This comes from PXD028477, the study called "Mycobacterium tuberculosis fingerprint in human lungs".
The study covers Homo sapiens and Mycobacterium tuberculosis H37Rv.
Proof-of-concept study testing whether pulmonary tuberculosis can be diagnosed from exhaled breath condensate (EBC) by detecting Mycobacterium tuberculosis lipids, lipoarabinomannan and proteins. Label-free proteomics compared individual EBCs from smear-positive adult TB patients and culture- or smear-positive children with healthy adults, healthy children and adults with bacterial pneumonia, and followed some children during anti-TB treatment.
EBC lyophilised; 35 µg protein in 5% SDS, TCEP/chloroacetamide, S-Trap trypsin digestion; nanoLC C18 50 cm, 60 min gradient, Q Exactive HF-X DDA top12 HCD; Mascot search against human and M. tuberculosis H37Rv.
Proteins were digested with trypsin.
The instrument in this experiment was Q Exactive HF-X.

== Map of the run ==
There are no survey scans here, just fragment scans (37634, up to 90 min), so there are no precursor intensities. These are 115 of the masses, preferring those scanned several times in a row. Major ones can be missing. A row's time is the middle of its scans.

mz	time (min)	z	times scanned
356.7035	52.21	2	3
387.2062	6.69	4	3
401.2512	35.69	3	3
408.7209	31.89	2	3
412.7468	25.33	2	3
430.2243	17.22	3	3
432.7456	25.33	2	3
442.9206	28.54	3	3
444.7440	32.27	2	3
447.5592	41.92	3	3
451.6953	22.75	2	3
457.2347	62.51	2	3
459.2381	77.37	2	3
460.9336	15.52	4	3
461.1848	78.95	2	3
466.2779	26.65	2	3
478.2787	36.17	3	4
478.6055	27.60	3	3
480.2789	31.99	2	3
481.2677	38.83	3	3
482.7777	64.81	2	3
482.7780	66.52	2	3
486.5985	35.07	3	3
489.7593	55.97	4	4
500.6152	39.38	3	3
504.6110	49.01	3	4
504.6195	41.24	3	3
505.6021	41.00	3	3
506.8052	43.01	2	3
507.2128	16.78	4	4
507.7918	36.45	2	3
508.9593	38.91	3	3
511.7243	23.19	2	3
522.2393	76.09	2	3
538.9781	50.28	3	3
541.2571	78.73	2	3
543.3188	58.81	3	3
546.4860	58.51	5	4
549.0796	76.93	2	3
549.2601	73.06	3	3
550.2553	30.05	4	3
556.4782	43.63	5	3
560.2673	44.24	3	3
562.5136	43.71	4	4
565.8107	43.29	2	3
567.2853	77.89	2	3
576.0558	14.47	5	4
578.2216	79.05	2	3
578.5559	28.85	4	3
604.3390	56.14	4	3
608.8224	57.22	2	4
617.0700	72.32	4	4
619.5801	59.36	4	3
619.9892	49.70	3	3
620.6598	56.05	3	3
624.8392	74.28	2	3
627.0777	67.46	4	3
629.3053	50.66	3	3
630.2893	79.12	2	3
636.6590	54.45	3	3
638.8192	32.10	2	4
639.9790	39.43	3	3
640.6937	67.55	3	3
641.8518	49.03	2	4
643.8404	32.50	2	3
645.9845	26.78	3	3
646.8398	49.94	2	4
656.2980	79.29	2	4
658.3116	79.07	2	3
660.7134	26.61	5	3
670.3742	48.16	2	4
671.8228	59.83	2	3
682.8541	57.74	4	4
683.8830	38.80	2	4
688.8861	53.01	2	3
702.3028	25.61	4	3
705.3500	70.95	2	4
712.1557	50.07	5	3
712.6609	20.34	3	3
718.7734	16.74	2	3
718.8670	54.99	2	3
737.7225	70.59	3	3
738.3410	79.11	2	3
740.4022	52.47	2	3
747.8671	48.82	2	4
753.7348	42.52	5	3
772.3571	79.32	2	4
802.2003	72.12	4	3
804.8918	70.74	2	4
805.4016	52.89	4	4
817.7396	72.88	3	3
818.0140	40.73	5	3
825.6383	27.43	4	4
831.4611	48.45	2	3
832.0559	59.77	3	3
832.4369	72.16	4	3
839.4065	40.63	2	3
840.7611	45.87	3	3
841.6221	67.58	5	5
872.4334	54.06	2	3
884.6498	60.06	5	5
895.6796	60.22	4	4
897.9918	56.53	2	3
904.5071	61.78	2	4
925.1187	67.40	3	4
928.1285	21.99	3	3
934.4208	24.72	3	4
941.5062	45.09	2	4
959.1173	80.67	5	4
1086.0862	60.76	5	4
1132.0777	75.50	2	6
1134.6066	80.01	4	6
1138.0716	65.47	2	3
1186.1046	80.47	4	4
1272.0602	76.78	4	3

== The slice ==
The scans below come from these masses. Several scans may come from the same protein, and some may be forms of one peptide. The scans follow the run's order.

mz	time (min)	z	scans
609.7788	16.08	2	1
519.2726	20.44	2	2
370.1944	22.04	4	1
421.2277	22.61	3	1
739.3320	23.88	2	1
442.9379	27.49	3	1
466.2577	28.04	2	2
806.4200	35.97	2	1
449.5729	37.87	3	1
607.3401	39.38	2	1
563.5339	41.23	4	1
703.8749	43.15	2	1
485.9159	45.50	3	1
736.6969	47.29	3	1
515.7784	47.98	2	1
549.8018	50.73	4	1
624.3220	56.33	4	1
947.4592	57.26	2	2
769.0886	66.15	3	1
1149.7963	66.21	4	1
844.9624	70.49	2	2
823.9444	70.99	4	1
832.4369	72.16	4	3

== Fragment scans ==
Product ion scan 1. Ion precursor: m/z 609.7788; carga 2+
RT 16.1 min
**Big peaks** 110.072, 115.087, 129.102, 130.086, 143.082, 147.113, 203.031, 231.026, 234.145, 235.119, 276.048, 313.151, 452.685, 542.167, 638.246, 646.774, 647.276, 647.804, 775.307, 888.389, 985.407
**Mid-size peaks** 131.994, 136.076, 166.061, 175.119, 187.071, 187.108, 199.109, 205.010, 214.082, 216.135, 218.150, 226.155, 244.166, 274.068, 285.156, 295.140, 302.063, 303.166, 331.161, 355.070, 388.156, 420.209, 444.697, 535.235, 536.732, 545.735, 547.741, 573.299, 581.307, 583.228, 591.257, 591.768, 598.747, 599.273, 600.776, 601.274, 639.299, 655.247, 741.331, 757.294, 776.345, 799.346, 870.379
Call: GSSVIHCDADSK (almost certain, 99%)
Marked peaks: [(129.102, "y1-H2O"), (234.145, "y2"), (147.113, "y1"), (110.072, "Imm-H"), (775.307, "y7"), (130.086, "y1-NH3"), (888.389, "y8"), (313.151, "b4-H2O"), (638.246, "y6"), (985.407, "b10"), (601.274, "prec-H2O(2+) isotope"), (216.135, "y2-H2O"), (214.082, "b3-H2O"), (331.161, "b4"), (600.776, "prec-H2O(2+)"), (187.108, "int(SV)"), (757.294, "y7-H2O"), (388.156, "y7(2+)"), (535.235, "y5"), (444.697, "y8(2+)"), (420.209, "y4"), (870.379, "b9"), (303.166, "a4"), (581.307, "b6"), (799.346, "b8"), (187.071, "int(DA)")]

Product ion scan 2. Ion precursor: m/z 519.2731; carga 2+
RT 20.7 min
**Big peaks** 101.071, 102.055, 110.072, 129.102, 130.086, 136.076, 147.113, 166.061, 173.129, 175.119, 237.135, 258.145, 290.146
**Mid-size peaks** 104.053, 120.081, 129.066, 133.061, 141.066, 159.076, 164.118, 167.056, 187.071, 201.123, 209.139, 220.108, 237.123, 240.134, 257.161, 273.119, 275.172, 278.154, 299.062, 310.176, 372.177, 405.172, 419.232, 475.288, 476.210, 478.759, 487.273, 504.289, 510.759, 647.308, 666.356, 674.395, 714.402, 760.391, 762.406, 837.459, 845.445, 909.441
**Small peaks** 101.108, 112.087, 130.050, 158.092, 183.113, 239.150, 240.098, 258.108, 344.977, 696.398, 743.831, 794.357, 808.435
Call: KM[+15.9949]LEEIMK (highly likely, 90%)
Marked peaks: [(129.102, "y1-H2O"), (147.113, "y1"), (130.086, "y1-NH3"), (102.055, "Imm-E"), (845.445, "y7-CH4SO"), (487.273, "prec-CH4SO(2+)"), (278.154, "y2"), (909.441, "y7"), (762.406, "y6"), (104.053, "Imm-M"), (760.391, "b6"), (510.759, "prec-NH3(2+)"), (647.308, "b5"), (101.108, "a1"), (696.398, "b6-CH4SO")]

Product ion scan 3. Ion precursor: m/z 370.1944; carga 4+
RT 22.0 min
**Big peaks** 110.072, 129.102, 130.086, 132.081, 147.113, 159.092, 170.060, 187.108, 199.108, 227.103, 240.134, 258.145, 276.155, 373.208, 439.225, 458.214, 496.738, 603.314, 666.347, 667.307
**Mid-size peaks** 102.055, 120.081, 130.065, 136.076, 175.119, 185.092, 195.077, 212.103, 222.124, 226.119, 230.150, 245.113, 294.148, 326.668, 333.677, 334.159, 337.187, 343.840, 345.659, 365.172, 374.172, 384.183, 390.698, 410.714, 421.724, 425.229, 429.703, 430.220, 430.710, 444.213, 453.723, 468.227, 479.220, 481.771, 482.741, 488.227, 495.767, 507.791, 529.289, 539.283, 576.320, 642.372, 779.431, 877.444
Call: DPNHFRPAGLPEK (almost certain, 99%)
Marked peaks: [(129.102, "y1-H2O"), (373.208, "y3"), (187.108, "y3(2+)"), (496.738, "b9(2+)"), (147.113, "y1"), (258.145, "y2-H2O"), (130.086, "y1-NH3"), (276.155, "y2"), (110.072, "Imm-H"), (195.077, "b2-H2O"), (384.183, "b6(2+)"), (120.081, "Imm-F"), (185.092, "a2"), (468.227, "b8(2+)"), (226.119, "int(PAG)"), (488.227, "b9-NH3(2+)"), (507.791, "y9(2+)"), (576.320, "y10(2+)"), (102.055, "Imm-E")]

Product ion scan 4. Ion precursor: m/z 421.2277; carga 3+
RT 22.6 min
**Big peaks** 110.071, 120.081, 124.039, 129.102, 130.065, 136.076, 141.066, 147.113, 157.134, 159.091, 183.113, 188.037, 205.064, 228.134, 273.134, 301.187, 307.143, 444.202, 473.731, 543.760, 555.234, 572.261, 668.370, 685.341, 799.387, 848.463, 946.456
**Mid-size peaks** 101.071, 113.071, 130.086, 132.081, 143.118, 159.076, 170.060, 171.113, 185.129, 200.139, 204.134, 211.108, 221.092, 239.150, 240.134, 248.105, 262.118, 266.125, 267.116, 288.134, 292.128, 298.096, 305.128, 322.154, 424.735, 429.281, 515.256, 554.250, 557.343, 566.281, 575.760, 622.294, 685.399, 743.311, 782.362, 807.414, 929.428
Call: LNWYQQKPGK (almost certain, 99%)
Marked peaks: [(136.076, "Imm-Y"), (301.187, "y3"), (129.102, "y1-H2O"), (159.091, "Imm-W"), (848.463, "y7"), (147.113, "y1"), (668.370, "y6-NH3"), (228.134, "b2"), (685.399, "y6"), (211.108, "b2-NH3"), (101.071, "Imm-Q"), (130.086, "y1-NH3"), (557.343, "y5"), (204.134, "y2"), (429.281, "y4"), (424.735, "y7(2+)"), (200.139, "a2"), (566.281, "y9-NH3(2+)")]

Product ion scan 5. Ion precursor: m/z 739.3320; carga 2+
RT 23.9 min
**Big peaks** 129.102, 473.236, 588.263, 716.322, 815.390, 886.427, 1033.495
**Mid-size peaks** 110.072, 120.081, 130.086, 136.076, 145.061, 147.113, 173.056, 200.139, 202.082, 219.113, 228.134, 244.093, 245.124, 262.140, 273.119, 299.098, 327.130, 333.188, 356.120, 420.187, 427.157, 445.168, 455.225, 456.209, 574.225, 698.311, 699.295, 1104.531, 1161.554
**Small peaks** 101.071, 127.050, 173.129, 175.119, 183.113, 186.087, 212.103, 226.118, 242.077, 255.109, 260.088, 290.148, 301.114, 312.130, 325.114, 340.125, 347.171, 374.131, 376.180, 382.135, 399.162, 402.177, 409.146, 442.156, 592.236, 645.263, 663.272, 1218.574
Call: GDSGGAFAVQDPNDK (almost certain, 99%)
Marked peaks: [(473.236, "y4"), (886.427, "y8"), (1033.495, "y9"), (815.390, "y7"), (129.102, "y1-H2O"), (588.263, "y5"), (716.322, "y6"), (699.295, "y6-NH3"), (427.157, "b6-H2O"), (200.139, "int(VQ-CO)"), (202.082, "int(SGG)"), (273.119, "int(SGGA)"), (120.081, "Imm-F"), (1104.531, "y10"), (445.168, "b6"), (147.113, "y1"), (327.130, "int(DPN)"), (262.140, "y2"), (1161.554, "y11"), (698.311, "y6-H2O"), (356.120, "b5-H2O"), (456.209, "y4-NH3"), (130.086, "y1-NH3"), (574.225, "b7-H2O"), (173.056, "b2"), (145.061, "a2"), (219.113, "int(AF)"), (299.098, "b4-H2O"), (455.225, "y4-H2O"), (244.093, "int(QD)"), (228.134, "int(VQ)"), (645.263, "b8-H2O"), (1218.574, "y12"), (376.180, "y3"), (592.236, "b7"), (260.088, "b3"), (212.103, "int(PN)"), (663.272, "b8"), (242.077, "b3-H2O"), (442.156, "int(DPND)"), (374.131, "b5"), (186.087, "int(GGA)"), (290.148, "int(AFA)"), (101.071, "Imm-Q"), (347.171, "int(GAFA)")]

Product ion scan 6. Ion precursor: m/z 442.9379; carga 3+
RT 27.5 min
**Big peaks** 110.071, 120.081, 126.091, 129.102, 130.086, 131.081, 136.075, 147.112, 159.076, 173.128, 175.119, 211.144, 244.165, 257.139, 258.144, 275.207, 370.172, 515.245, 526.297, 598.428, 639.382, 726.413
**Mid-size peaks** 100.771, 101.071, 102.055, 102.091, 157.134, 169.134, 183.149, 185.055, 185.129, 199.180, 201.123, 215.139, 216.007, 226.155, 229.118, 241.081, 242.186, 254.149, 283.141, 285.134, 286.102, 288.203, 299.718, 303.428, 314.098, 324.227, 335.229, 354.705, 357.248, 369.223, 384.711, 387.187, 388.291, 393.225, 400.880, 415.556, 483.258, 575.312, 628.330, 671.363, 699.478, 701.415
Call: unknown

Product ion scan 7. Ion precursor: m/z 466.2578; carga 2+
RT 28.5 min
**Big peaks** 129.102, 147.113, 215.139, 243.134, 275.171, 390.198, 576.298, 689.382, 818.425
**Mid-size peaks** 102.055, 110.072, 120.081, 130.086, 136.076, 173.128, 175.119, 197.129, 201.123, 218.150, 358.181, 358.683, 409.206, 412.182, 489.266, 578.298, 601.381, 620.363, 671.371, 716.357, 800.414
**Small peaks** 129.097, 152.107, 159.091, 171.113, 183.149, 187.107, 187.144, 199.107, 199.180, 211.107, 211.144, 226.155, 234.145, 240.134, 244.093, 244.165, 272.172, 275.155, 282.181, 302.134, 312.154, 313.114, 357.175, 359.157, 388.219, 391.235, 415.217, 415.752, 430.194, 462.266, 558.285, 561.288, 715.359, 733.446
Call: LELSVDGAK (almost certain, 99%)
Marked peaks: [(215.139, "a2"), (689.382, "y7"), (243.134, "b2"), (576.298, "y6"), (275.171, "y3"), (129.102, "y1-H2O"), (818.425, "y8"), (390.198, "y4"), (147.113, "y1"), (102.055, "Imm-E"), (489.266, "y5"), (800.414, "y8-H2O"), (130.086, "y1-NH3"), (201.123, "y2-NH3"), (218.150, "y2"), (671.371, "y7-H2O"), (187.107, "int(SV)"), (302.134, "int(SVD)"), (244.093, "int(DGA)"), (359.157, "int(SVDG)"), (415.217, "int(LSVD)"), (558.285, "y6-H2O")]

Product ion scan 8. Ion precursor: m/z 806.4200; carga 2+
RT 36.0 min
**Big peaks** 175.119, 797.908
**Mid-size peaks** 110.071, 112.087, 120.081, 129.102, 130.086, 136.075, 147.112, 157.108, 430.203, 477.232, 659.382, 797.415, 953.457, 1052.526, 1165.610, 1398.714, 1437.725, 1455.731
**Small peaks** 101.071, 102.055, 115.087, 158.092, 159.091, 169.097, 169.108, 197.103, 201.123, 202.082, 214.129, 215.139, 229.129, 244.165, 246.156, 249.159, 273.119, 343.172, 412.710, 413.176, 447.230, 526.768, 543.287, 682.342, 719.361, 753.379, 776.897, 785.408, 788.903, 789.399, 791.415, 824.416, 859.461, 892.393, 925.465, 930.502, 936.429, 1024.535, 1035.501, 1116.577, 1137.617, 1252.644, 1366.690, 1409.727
Call: RGPGGAWAAEVISNAR (almost certain, 99%)
Marked peaks: [(797.908, "prec-NH3(2+)"), (175.119, "y1"), (797.415, "prec-H2O(2+)"), (953.457, "b10"), (157.108, "y1-H2O"), (1455.731, "y15"), (1052.526, "b11"), (659.382, "y6"), (1165.610, "b12"), (477.232, "b10(2+)"), (112.087, "Imm-R-NH3"), (430.203, "y4-NH3"), (1398.714, "y14"), (1437.725, "b15"), (930.502, "y9"), (229.129, "y2-NH3"), (1137.617, "a12"), (1409.727, "a15"), (343.172, "y3-NH3"), (158.092, "y1-NH3"), (526.768, "b11(2+)"), (1116.577, "y10"), (859.461, "y8"), (197.103, "b2-NH3"), (824.416, "b9"), (246.156, "y2"), (1252.644, "b13"), (412.710, "b9(2+)"), (753.379, "b8"), (682.342, "b7"), (159.091, "Imm-W"), (447.230, "y4"), (925.465, "a10"), (1366.690, "b14"), (214.129, "b2"), (102.055, "Imm-E"), (273.119, "int(SNA)"), (201.123, "int(IS)"), (936.429, "b10-NH3"), (202.082, "int(SN)"), (1035.501, "b11-NH3"), (719.361, "b15(2+)"), (1024.535, "a11"), (543.287, "y5-NH3")]

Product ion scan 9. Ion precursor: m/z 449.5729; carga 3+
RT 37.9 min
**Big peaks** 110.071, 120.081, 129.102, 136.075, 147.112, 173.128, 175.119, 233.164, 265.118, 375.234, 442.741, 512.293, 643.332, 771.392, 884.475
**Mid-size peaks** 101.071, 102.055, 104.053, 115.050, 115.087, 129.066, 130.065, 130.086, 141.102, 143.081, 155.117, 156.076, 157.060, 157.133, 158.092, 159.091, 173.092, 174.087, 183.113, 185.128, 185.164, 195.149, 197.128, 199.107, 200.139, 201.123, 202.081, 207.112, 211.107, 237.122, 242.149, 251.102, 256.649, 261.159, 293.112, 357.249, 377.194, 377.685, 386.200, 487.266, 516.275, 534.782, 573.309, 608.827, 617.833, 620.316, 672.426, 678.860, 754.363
Call: PEHVFIHPGWK (less likely, 25%)
Marked peaks: [(120.081, "Imm-F"), (110.071, "Imm-H"), (129.102, "y1-H2O"), (442.741, "y7(2+)"), (147.112, "y1"), (884.475, "y7"), (159.091, "Imm-W"), (130.086, "y1-NH3"), (487.266, "y4"), (199.107, "a2"), (102.055, "Imm-E")]

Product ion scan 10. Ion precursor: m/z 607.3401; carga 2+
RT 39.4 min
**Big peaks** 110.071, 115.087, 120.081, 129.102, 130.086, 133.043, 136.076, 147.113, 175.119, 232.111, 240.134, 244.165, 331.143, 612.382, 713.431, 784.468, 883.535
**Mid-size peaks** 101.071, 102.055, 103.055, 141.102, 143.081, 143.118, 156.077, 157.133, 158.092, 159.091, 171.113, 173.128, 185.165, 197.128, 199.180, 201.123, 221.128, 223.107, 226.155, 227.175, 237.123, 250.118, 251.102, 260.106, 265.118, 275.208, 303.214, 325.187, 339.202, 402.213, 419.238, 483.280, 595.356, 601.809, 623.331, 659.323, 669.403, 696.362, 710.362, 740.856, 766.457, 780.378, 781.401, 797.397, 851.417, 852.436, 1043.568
Call: GLC[+57.0215]VATPVQLR (almost certain, 99%)
Marked peaks: [(784.468, "y7"), (133.043, "Imm-C(cam)"), (612.382, "y5"), (175.119, "y1"), (883.535, "y8"), (331.143, "b3"), (713.431, "y6"), (143.118, "a2"), (766.457, "y7-H2O"), (171.113, "b2"), (101.071, "Imm-Q"), (595.356, "y5-NH3"), (1043.568, "y9"), (325.187, "int(PVQ)"), (158.092, "y1-NH3")]

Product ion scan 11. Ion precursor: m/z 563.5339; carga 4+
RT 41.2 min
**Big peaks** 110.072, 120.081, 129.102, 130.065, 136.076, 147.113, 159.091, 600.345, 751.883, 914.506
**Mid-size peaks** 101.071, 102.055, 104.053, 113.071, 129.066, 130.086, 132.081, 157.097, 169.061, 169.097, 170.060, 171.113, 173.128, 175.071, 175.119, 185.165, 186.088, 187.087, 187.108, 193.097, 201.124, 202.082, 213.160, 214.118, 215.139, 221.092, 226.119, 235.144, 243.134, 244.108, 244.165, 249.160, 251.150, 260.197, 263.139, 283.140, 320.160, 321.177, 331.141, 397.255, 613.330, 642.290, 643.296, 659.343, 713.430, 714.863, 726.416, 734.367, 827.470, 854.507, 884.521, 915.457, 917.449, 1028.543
Call: VGYVSGWGQSDNFKLTDHLK (almost certain, 99%)
Marked peaks: [(120.081, "Imm-F"), (159.091, "Imm-W"), (136.076, "Imm-Y"), (129.102, "a2"), (147.113, "y1"), (110.072, "Imm-H"), (751.883, "y13(2+)"), (659.343, "y11(2+)"), (130.086, "y1-NH3"), (726.416, "y6"), (397.255, "y3"), (320.160, "b3"), (193.097, "int(GY-CO)"), (235.144, "int(YV-CO)"), (613.330, "y5"), (215.139, "int(LT)"), (186.088, "int(GQ)"), (260.197, "y2"), (714.863, "y12-NH3(2+)"), (854.507, "y7"), (221.092, "int(GY)"), (101.071, "Imm-Q"), (331.141, "int(SGW)"), (157.097, "b2"), (263.139, "int(YV)"), (244.108, "int(GW)"), (251.150, "int(HL)"), (169.097, "int(VS-H2O)"), (187.108, "int(VS)")]

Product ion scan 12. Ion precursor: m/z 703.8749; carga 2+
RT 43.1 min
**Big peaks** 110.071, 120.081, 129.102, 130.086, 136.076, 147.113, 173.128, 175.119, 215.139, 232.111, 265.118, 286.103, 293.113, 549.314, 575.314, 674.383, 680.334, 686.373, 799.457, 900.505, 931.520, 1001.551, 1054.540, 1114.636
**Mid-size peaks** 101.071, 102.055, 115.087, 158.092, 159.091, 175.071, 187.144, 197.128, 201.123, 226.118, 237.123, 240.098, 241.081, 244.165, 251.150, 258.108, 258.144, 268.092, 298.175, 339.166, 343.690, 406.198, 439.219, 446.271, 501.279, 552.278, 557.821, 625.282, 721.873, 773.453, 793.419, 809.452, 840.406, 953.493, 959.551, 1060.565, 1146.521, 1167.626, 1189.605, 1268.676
Call: YEITTIHNLFR (almost certain, 99%)
Marked peaks: [(136.076, "Imm-Y"), (293.113, "b2"), (1001.551, "y8"), (265.118, "a2"), (686.373, "y5"), (120.081, "Imm-F"), (900.505, "y7"), (110.071, "Imm-H"), (175.119, "y1"), (1114.636, "y9"), (799.457, "y6"), (549.314, "y4"), (215.139, "int(IT)"), (102.055, "Imm-E"), (501.279, "y8(2+)"), (187.144, "int(IT-CO)"), (251.150, "int(IH)"), (557.821, "y9(2+)"), (197.128, "int(IT-H2O)"), (343.690, "y5(2+)"), (406.198, "b3"), (158.092, "y1-NH3")]

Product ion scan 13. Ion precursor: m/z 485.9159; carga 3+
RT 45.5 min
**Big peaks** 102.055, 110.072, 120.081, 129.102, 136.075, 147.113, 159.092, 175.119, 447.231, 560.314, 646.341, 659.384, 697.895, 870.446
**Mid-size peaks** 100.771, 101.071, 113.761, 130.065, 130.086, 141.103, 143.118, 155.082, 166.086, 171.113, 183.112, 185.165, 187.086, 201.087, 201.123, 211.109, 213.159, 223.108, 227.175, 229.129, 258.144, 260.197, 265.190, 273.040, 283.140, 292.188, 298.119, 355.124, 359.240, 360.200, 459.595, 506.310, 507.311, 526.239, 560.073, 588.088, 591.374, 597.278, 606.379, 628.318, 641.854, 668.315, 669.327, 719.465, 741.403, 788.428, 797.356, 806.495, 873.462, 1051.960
Relative to scan 8, the neutral mass is about 156.10 Da lighter. Recurring here: scan 8's y1, y4 and y6. Shifted by that mass: scan 8's b7 to 526.239 (b6 here), b8 to 597.278 (b7 here), b9 to 668.315 (b8 here), b10 to 797.356 (b9 here).
Call: GPGGAWAAEVISNAR (almost certain, 99%)
Marked peaks: [(447.231, "y4"), (560.314, "y5"), (159.092, "Imm-W"), (102.055, "Imm-E"), (175.119, "y1"), (659.384, "y6"), (597.278, "b7"), (797.356, "b9"), (668.315, "b8"), (788.428, "y7"), (360.200, "y3"), (229.129, "y2-NH3"), (283.140, "int(PGGA)"), (155.082, "b2"), (526.239, "b6")]

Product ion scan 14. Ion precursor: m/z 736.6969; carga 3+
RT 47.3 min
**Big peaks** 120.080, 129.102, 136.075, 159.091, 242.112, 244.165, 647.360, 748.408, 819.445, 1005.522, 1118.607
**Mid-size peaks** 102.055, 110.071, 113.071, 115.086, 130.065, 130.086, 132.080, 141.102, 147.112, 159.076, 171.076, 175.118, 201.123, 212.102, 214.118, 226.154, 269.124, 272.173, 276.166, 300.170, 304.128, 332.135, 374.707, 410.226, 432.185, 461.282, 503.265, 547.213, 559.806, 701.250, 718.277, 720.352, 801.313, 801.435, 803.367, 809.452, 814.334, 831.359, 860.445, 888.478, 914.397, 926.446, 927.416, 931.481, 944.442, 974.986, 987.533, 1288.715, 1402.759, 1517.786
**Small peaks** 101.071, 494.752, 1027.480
Call: ASTPNGYDNGIIWATWK[+57.0215]TR (highly likely, 90%)
Marked peaks: [(1005.522, "y7"), (819.445, "y6"), (159.091, "Imm-W"), (748.408, "y5"), (1118.607, "y8"), (647.360, "y4"), (136.075, "Imm-Y"), (242.112, "b3-H2O"), (461.282, "y3"), (175.118, "y1"), (212.102, "int(PN)"), (547.213, "int(PNGYD)"), (503.265, "y7(2+)"), (276.166, "y2"), (974.986, "y16(2+)"), (269.124, "int(PNG)"), (1288.715, "y10"), (159.076, "b2"), (801.435, "y6-H2O"), (374.707, "y5(2+)"), (300.170, "int(IW)"), (1517.786, "y12"), (1402.759, "y11"), (272.173, "int(IW-CO)"), (432.185, "int(PNGY)"), (559.806, "y8(2+)"), (410.226, "y6(2+)"), (494.752, "y7-NH3(2+)")]

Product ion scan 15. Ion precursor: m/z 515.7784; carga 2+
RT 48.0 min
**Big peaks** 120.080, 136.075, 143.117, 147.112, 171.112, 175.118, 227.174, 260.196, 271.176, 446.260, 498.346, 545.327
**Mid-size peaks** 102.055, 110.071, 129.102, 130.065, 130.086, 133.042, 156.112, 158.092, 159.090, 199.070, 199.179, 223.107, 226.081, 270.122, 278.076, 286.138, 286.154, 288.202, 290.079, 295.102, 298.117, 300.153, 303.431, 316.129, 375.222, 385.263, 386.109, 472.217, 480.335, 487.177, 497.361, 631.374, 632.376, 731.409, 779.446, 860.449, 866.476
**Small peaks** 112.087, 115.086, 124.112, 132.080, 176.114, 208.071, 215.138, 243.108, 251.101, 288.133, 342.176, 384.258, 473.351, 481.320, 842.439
Call: GLEWVAN[+0.9840]IK (highly likely, 90%)
Marked peaks: [(143.117, "a2"), (171.112, "b2"), (260.196, "y2"), (446.260, "y4"), (545.327, "y5"), (147.112, "y1"), (129.102, "y1-H2O"), (102.055, "Imm-E"), (731.409, "y6"), (159.090, "Imm-W"), (860.449, "y7"), (286.138, "int(VAN[+0.9840])"), (375.222, "y3"), (130.086, "y1-NH3"), (472.217, "int(WVAN[+0.9840])"), (300.153, "b3"), (842.439, "y7-H2O")]

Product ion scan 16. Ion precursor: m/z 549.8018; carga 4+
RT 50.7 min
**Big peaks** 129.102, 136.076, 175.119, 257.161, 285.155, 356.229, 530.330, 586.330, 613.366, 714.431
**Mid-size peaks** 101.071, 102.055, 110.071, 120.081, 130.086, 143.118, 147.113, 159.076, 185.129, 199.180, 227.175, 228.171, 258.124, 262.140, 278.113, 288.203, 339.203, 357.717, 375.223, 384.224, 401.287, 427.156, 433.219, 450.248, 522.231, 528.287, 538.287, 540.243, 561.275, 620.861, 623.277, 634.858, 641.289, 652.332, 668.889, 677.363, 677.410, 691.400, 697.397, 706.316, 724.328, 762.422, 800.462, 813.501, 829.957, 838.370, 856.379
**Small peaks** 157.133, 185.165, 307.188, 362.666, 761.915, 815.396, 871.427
Call: RFEQLELRPVLYNYLDK (almost certain, 99%)
Marked peaks: [(136.076, "Imm-Y"), (129.102, "y1-H2O"), (691.400, "b11(2+)"), (120.081, "Imm-F"), (634.858, "b10(2+)"), (147.113, "y1"), (561.275, "b4"), (652.332, "y5"), (433.219, "b3"), (262.140, "y2"), (102.055, "Imm-E"), (697.397, "y11(2+)"), (829.957, "b13(2+)"), (101.071, "Imm-Q"), (130.086, "y1-NH3"), (375.223, "y3"), (528.287, "b8-NH3(2+)"), (538.287, "y4"), (762.422, "y12(2+) isotope"), (761.915, "y12(2+)"), (815.396, "y6")]
Probable second peptide in the scan: DSHSLTTNIM[+15.9949]EILR (3+), giving y1 175.119, y2 288.203, y3 401.287, b4 427.156, y4 530.330, b5 540.243, b6 641.289, y5 677.363, b8 856.379

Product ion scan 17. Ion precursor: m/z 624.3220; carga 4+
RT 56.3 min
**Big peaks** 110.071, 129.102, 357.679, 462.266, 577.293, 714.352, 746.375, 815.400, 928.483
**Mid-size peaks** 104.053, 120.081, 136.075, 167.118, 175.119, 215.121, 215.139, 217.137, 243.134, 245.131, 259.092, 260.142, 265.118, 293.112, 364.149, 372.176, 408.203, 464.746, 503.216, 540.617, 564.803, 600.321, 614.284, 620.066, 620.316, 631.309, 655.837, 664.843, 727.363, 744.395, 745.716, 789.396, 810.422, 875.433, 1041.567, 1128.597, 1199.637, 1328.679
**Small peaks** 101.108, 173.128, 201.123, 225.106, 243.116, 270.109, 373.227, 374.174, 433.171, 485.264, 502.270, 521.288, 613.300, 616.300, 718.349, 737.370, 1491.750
Call: KMLEEIMKYEASILTHDSSIR (almost certain, 99%)
Marked peaks: [(815.400, "y7"), (714.352, "y6"), (577.293, "y5"), (928.483, "y8"), (357.679, "y6(2+)"), (462.266, "y4"), (746.375, "y13(2+)"), (110.071, "Imm-H"), (136.075, "Imm-Y"), (744.395, "b6"), (104.053, "Imm-M"), (408.203, "y7(2+)"), (217.137, "int(ML-CO)"), (372.176, "int(LEE)"), (810.422, "y14(2+)"), (875.433, "b7"), (600.321, "y11(2+)"), (664.843, "y12(2+)"), (175.119, "y1"), (260.142, "b2"), (464.746, "y8(2+)"), (243.134, "int(LE)"), (293.112, "int(YE)"), (1128.597, "y10"), (745.716, "y19(3+)"), (564.803, "y10(2+)"), (503.216, "int(MLEE)"), (1199.637, "y11"), (727.363, "b12(2+)"), (215.139, "int(LT)"), (655.837, "y12-H2O(2+)"), (620.316, "prec-NH3(4+) isotope"), (631.309, "b5"), (789.396, "y20(3+)"), (265.118, "int(YE-CO)"), (245.131, "int(ML)"), (614.284, "b5-NH3"), (620.066, "prec-NH3(4+)"), (540.617, "y14(3+)"), (1041.567, "y9"), (364.149, "int(YEA)"), (1328.679, "y12"), (259.092, "int(EE)"), (243.116, "b2-NH3"), (173.128, "int(SI-CO)"), (374.174, "int(MLE)"), (737.370, "y13-H2O(2+)"), (502.270, "b4"), (521.288, "y9(2+)"), (373.227, "b3"), (101.108, "a1"), (1491.750, "y13"), (613.300, "b5-H2O"), (201.123, "int(SI)"), (718.349, "b12-H2O(2+)")]

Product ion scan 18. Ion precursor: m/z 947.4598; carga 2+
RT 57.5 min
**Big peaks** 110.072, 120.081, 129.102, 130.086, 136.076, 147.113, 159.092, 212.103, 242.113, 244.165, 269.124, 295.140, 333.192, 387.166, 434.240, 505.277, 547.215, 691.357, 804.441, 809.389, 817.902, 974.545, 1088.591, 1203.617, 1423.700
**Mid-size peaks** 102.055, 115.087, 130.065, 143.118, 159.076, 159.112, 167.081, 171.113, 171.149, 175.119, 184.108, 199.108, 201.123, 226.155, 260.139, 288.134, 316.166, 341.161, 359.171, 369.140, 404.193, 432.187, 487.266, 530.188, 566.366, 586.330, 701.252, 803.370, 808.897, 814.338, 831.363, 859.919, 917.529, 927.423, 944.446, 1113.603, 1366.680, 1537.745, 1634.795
Against scan 14, this peptide measures about 314.16 Da lighter. The peaks in common include scan 14's b2. Shifted by that mass: scan 14's y3 to 147.113 (y1 here), y4 to 333.192 (y2 here), y5 to 434.240 (y3 here), y6 to 505.277 (y4 here), y7 to 691.357 (y5 here).
Call: ASTPNGYDNGIIWATWK (almost certain, 99%)
Marked peaks: [(691.357, "y5"), (804.441, "y6"), (434.240, "y3"), (505.277, "y4"), (159.092, "Imm-W"), (333.192, "y2"), (212.103, "int(PN)"), (129.102, "y1-H2O"), (147.113, "y1"), (136.076, "Imm-Y"), (817.902, "y14(2+)"), (1203.617, "y10"), (974.545, "y8"), (1423.700, "y12"), (242.113, "b3-H2O"), (269.124, "int(PNG)"), (1088.591, "y9"), (547.215, "int(PNGYD)"), (130.086, "y1-NH3"), (809.389, "y14-NH3(2+)"), (1537.745, "y13"), (432.187, "int(PNGY)"), (1366.680, "y11"), (184.108, "int(PN-CO)"), (808.897, "y14-H2O(2+)"), (288.134, "int(TW)"), (859.919, "y15-NH3(2+)"), (171.113, "int(GI)"), (1634.795, "y14"), (487.266, "y4-H2O"), (341.161, "int(WAT-H2O)"), (199.108, "int(TP)"), (917.529, "y7"), (359.171, "int(WAT)"), (260.139, "int(TW-CO)"), (159.076, "b2"), (316.166, "y2-NH3"), (143.118, "int(GI-CO)")]

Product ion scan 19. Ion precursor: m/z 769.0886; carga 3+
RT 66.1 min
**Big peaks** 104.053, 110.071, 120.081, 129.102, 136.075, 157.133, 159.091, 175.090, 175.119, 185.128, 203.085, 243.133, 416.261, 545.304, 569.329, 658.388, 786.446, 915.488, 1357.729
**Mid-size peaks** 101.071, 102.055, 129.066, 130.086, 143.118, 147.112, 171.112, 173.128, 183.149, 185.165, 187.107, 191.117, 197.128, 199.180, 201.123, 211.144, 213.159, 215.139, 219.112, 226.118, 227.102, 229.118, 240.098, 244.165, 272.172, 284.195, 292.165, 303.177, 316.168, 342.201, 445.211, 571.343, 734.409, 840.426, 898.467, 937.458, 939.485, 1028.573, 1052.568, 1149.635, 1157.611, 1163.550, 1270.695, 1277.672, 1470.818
Call: MALEVYKLSLEIEQLELQR (almost certain, 99%)
Marked peaks: [(136.075, "Imm-Y"), (915.488, "y7"), (658.388, "y5"), (203.085, "b2"), (786.446, "y6"), (545.304, "y4"), (175.119, "y1"), (243.133, "int(LE)"), (175.090, "a2"), (185.128, "int(AL)"), (1357.729, "y11"), (104.053, "Imm-M"), (416.261, "y3"), (157.133, "int(AL-CO)"), (201.123, "int(LS)"), (1028.573, "y8"), (101.071, "Imm-Q"), (102.055, "Imm-E"), (1157.611, "y9"), (215.139, "int(LE-CO)"), (316.168, "b3"), (445.211, "b4"), (303.177, "y2"), (1470.818, "y12"), (292.165, "int(YK)"), (1277.672, "b11"), (173.128, "int(LS-CO)"), (229.118, "int(EV)"), (1270.695, "y10"), (342.201, "int(LEV)"), (898.467, "y7-NH3")]

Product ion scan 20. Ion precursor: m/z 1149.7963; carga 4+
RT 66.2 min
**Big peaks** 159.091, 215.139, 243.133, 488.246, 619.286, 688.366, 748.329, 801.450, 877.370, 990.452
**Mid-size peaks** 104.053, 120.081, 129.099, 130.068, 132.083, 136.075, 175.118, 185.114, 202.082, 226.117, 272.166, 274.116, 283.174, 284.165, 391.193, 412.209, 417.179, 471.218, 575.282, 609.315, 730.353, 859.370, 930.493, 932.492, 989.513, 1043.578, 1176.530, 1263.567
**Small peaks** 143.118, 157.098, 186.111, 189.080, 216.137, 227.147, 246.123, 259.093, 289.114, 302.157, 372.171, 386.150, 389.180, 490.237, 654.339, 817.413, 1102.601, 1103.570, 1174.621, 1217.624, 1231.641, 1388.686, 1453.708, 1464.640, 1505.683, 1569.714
Call: LEPGKEYLIMGLDGATYDLEGHPQYLLDSNSWIEEMPSER (highly likely, 90%)
Marked peaks: [(488.246, "y4"), (877.370, "y7"), (159.091, "Imm-W"), (990.452, "y8"), (619.286, "y5"), (748.329, "y6"), (215.139, "a2"), (243.133, "b2"), (688.366, "int(PGKEYL)"), (175.118, "y1"), (283.174, "int(PGK)"), (1176.530, "y9"), (136.075, "Imm-Y"), (1043.578, "b9"), (930.493, "b8"), (471.218, "y4-NH3"), (1263.567, "y10"), (274.116, "int(SW)"), (859.370, "y7-H2O"), (417.179, "int(MGLD)"), (104.053, "Imm-M"), (575.282, "int(PGKEY)"), (202.082, "int(SN)"), (391.193, "y3"), (226.117, "int(PQ)"), (817.413, "b7"), (1464.640, "y12"), (1174.621, "b10"), (259.093, "int(EE)"), (1231.641, "b11"), (289.114, "int(SNS)"), (389.180, "int(PQY)"), (654.339, "b6"), (246.123, "int(SW-CO)")]

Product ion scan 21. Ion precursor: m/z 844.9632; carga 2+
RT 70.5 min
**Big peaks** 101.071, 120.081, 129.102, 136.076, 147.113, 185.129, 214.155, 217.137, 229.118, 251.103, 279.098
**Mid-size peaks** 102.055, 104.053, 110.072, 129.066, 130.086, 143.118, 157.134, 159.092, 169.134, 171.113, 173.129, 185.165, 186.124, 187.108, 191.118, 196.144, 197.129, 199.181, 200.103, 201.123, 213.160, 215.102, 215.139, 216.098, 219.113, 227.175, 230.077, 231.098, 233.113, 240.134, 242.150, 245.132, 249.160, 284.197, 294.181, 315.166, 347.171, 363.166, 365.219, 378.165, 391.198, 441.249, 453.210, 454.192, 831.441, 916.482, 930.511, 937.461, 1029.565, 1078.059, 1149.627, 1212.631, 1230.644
Call: MLTELEKALNSIIDV (more likely than not, 80%)
Marked peaks: [(217.137, "a2"), (245.132, "b2"), (233.113, "y2"), (916.482, "b8"), (1230.644, "b11"), (1029.565, "b9"), (1212.631, "b11-H2O"), (104.053, "Imm-M"), (102.055, "Imm-E"), (215.102, "y2-H2O")]

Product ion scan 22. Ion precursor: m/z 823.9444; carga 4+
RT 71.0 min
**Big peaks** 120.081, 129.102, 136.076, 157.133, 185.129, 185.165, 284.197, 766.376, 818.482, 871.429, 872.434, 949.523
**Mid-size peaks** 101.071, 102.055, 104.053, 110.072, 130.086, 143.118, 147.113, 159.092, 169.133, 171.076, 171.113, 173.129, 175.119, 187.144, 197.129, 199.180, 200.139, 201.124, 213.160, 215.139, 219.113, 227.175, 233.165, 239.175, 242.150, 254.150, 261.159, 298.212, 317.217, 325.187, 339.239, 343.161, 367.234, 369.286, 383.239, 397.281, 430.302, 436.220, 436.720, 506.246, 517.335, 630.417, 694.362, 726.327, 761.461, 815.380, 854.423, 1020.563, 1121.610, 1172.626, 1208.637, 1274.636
Call: VLKDQVNTFDNIFIAPVGISTAMGMISLGLK (highly likely, 90%)
Marked peaks: [(120.081, "Imm-F"), (129.102, "y1-H2O"), (284.197, "int(LGL)"), (818.482, "y8"), (949.523, "y9"), (185.165, "a2"), (254.150, "int(PVG)"), (213.160, "b2"), (147.113, "y1"), (1020.563, "y10"), (517.335, "y5"), (101.071, "Imm-Q"), (694.362, "b12(2+)"), (104.053, "Imm-M"), (1208.637, "y12"), (130.086, "y1-NH3"), (317.217, "y3"), (630.417, "y6"), (367.234, "int(PVGI)"), (1121.610, "y11"), (343.161, "int(DQV)"), (430.302, "y4"), (1274.636, "b11"), (1172.626, "b22(2+)"), (761.461, "y7"), (325.187, "int(APVG)")]

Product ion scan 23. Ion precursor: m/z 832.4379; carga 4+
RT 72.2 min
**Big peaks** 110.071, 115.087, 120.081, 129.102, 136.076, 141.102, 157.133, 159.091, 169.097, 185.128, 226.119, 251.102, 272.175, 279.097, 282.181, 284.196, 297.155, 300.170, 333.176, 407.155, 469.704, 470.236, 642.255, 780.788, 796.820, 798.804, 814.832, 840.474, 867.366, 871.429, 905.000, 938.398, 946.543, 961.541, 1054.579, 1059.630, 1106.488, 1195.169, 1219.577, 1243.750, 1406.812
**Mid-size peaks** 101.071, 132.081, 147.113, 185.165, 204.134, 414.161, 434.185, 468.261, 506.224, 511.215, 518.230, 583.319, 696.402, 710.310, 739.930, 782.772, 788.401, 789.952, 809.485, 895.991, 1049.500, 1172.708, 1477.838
Call: NPSDPMPQAPALWIETTAYALLHLLLHEGK (highly likely, 95%)
Marked peaks: [(159.091, "Imm-W"), (642.255, "b6"), (226.119, "int(PQ)"), (961.541, "y17(2+)"), (169.097, "int(AP)"), (938.398, "b9"), (905.000, "y16(2+)"), (129.102, "y1-H2O"), (1054.579, "y18(2+)"), (136.076, "Imm-Y"), (282.181, "int(PAL)"), (946.543, "y8"), (272.175, "int(LW-CO)"), (185.128, "int(AL)"), (1243.750, "y11"), (1219.577, "b12"), (470.236, "y4"), (141.102, "int(AP-CO)"), (297.155, "int(PQA)"), (867.366, "b8"), (1106.488, "b11"), (300.170, "int(LW)"), (1059.630, "y9"), (1195.169, "y21(2+)"), (840.474, "y15(2+)"), (110.071, "Imm-H"), (157.133, "int(AL-CO)"), (333.176, "y3"), (1406.812, "y12"), (147.113, "y1"), (789.952, "y14(2+)"), (583.319, "y5"), (809.485, "y7"), (696.402, "y6"), (414.161, "b4"), (1477.838, "y13"), (895.991, "y16-H2O(2+)"), (511.215, "b5"), (468.261, "int(PALW)"), (1172.708, "y10"), (101.071, "Imm-Q"), (204.134, "y2")]

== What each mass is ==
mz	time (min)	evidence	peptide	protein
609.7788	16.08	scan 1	GSSVIHCDADSK	C4BPA
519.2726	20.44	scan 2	KM[+15.9949]LEEIMK	FGG
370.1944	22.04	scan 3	DPNHFRPAGLPEK	SAA2 (or a close relative)
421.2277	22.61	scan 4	LNWYQQKPGK	IGKV1-39 (or a close relative)
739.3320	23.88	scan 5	GDSGGAFAVQDPNDK	C1S
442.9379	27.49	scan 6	unknown	-
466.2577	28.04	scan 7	LELSVDGAK	C4B (or a close relative)
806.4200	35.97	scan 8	RGPGGAWAAEVISNAR	SAA2
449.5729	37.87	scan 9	PEHVFIHPGWK (only a guess)	C1S, if the peptide is right
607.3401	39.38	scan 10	GLC[+57.0215]VATPVQLR	C4B (or a close relative)
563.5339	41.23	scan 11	VGYVSGWGQSDNFKLTDHLK	HPR
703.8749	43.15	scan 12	YEITTIHNLFR	SERPIND1
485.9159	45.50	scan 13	GPGGAWAAEVISNAR	SAA2
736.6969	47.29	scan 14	ASTPNGYDNGIIWATWK[+57.0215]TR	FGG
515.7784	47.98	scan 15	GLEWVAN[+0.9840]IK	IGHV3-7
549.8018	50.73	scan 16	RFEQLELRPVLYNYLDK	C4B (or a close relative)
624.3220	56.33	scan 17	KMLEEIMKYEASILTHDSSIR	FGG
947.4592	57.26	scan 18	ASTPNGYDNGIIWATWK	FGG
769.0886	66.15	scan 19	MALEVYKLSLEIEQLELQR	C4BPA
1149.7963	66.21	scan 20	LEPGKEYLIMGLDGATYDLEGHPQYLLDSNSWIEEMPSER	C4B (or a close relative)
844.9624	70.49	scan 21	MLTELEKALNSIIDV (uncertain)	S100A8, if the peptide is right
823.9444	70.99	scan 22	VLKDQVNTFDNIFIAPVGISTAMGMISLGLK	SERPIND1
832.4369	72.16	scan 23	NPSDPMPQAPALWIETTAYALLHLLLHEGK	C4B (or a close relative)

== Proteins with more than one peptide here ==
- Scans 1 and 19: 2 peptides of C4b-binding protein alpha chain (C4BPA, P04003). These scans cover residues 275-286 and 567-585 of its 597 residues.
- Scans 2, 14, 17 and 18: 4 peptides of Fibrinogen gamma chain (FGG, P02679). These scans cover residues 114-134 and 383-401 of its 453 residues.
- Scans 3, 8 and 13: 3 peptides of Serum amyloid A-2 protein (SAA2, P0DJI9). These scans cover residues 65-80 and 109-121 of its 122 residues. 1 of the peptides could also come from a close relative.
- Scans 7, 10, 16, 20 and 23: 5 peptides of Complement C4-B (C4B, P0C0L5). These scans cover residues 571-579, 818-828, 845-861, 1249-1278 and 1677-1716 of its 1744 residues. Each could also come from a close relative.
- Scans 12 and 22: 2 peptides of Heparin cofactor 2 (SERPIND1, P05546). These scans cover residues 140-170 and 193-203 of its 499 residues.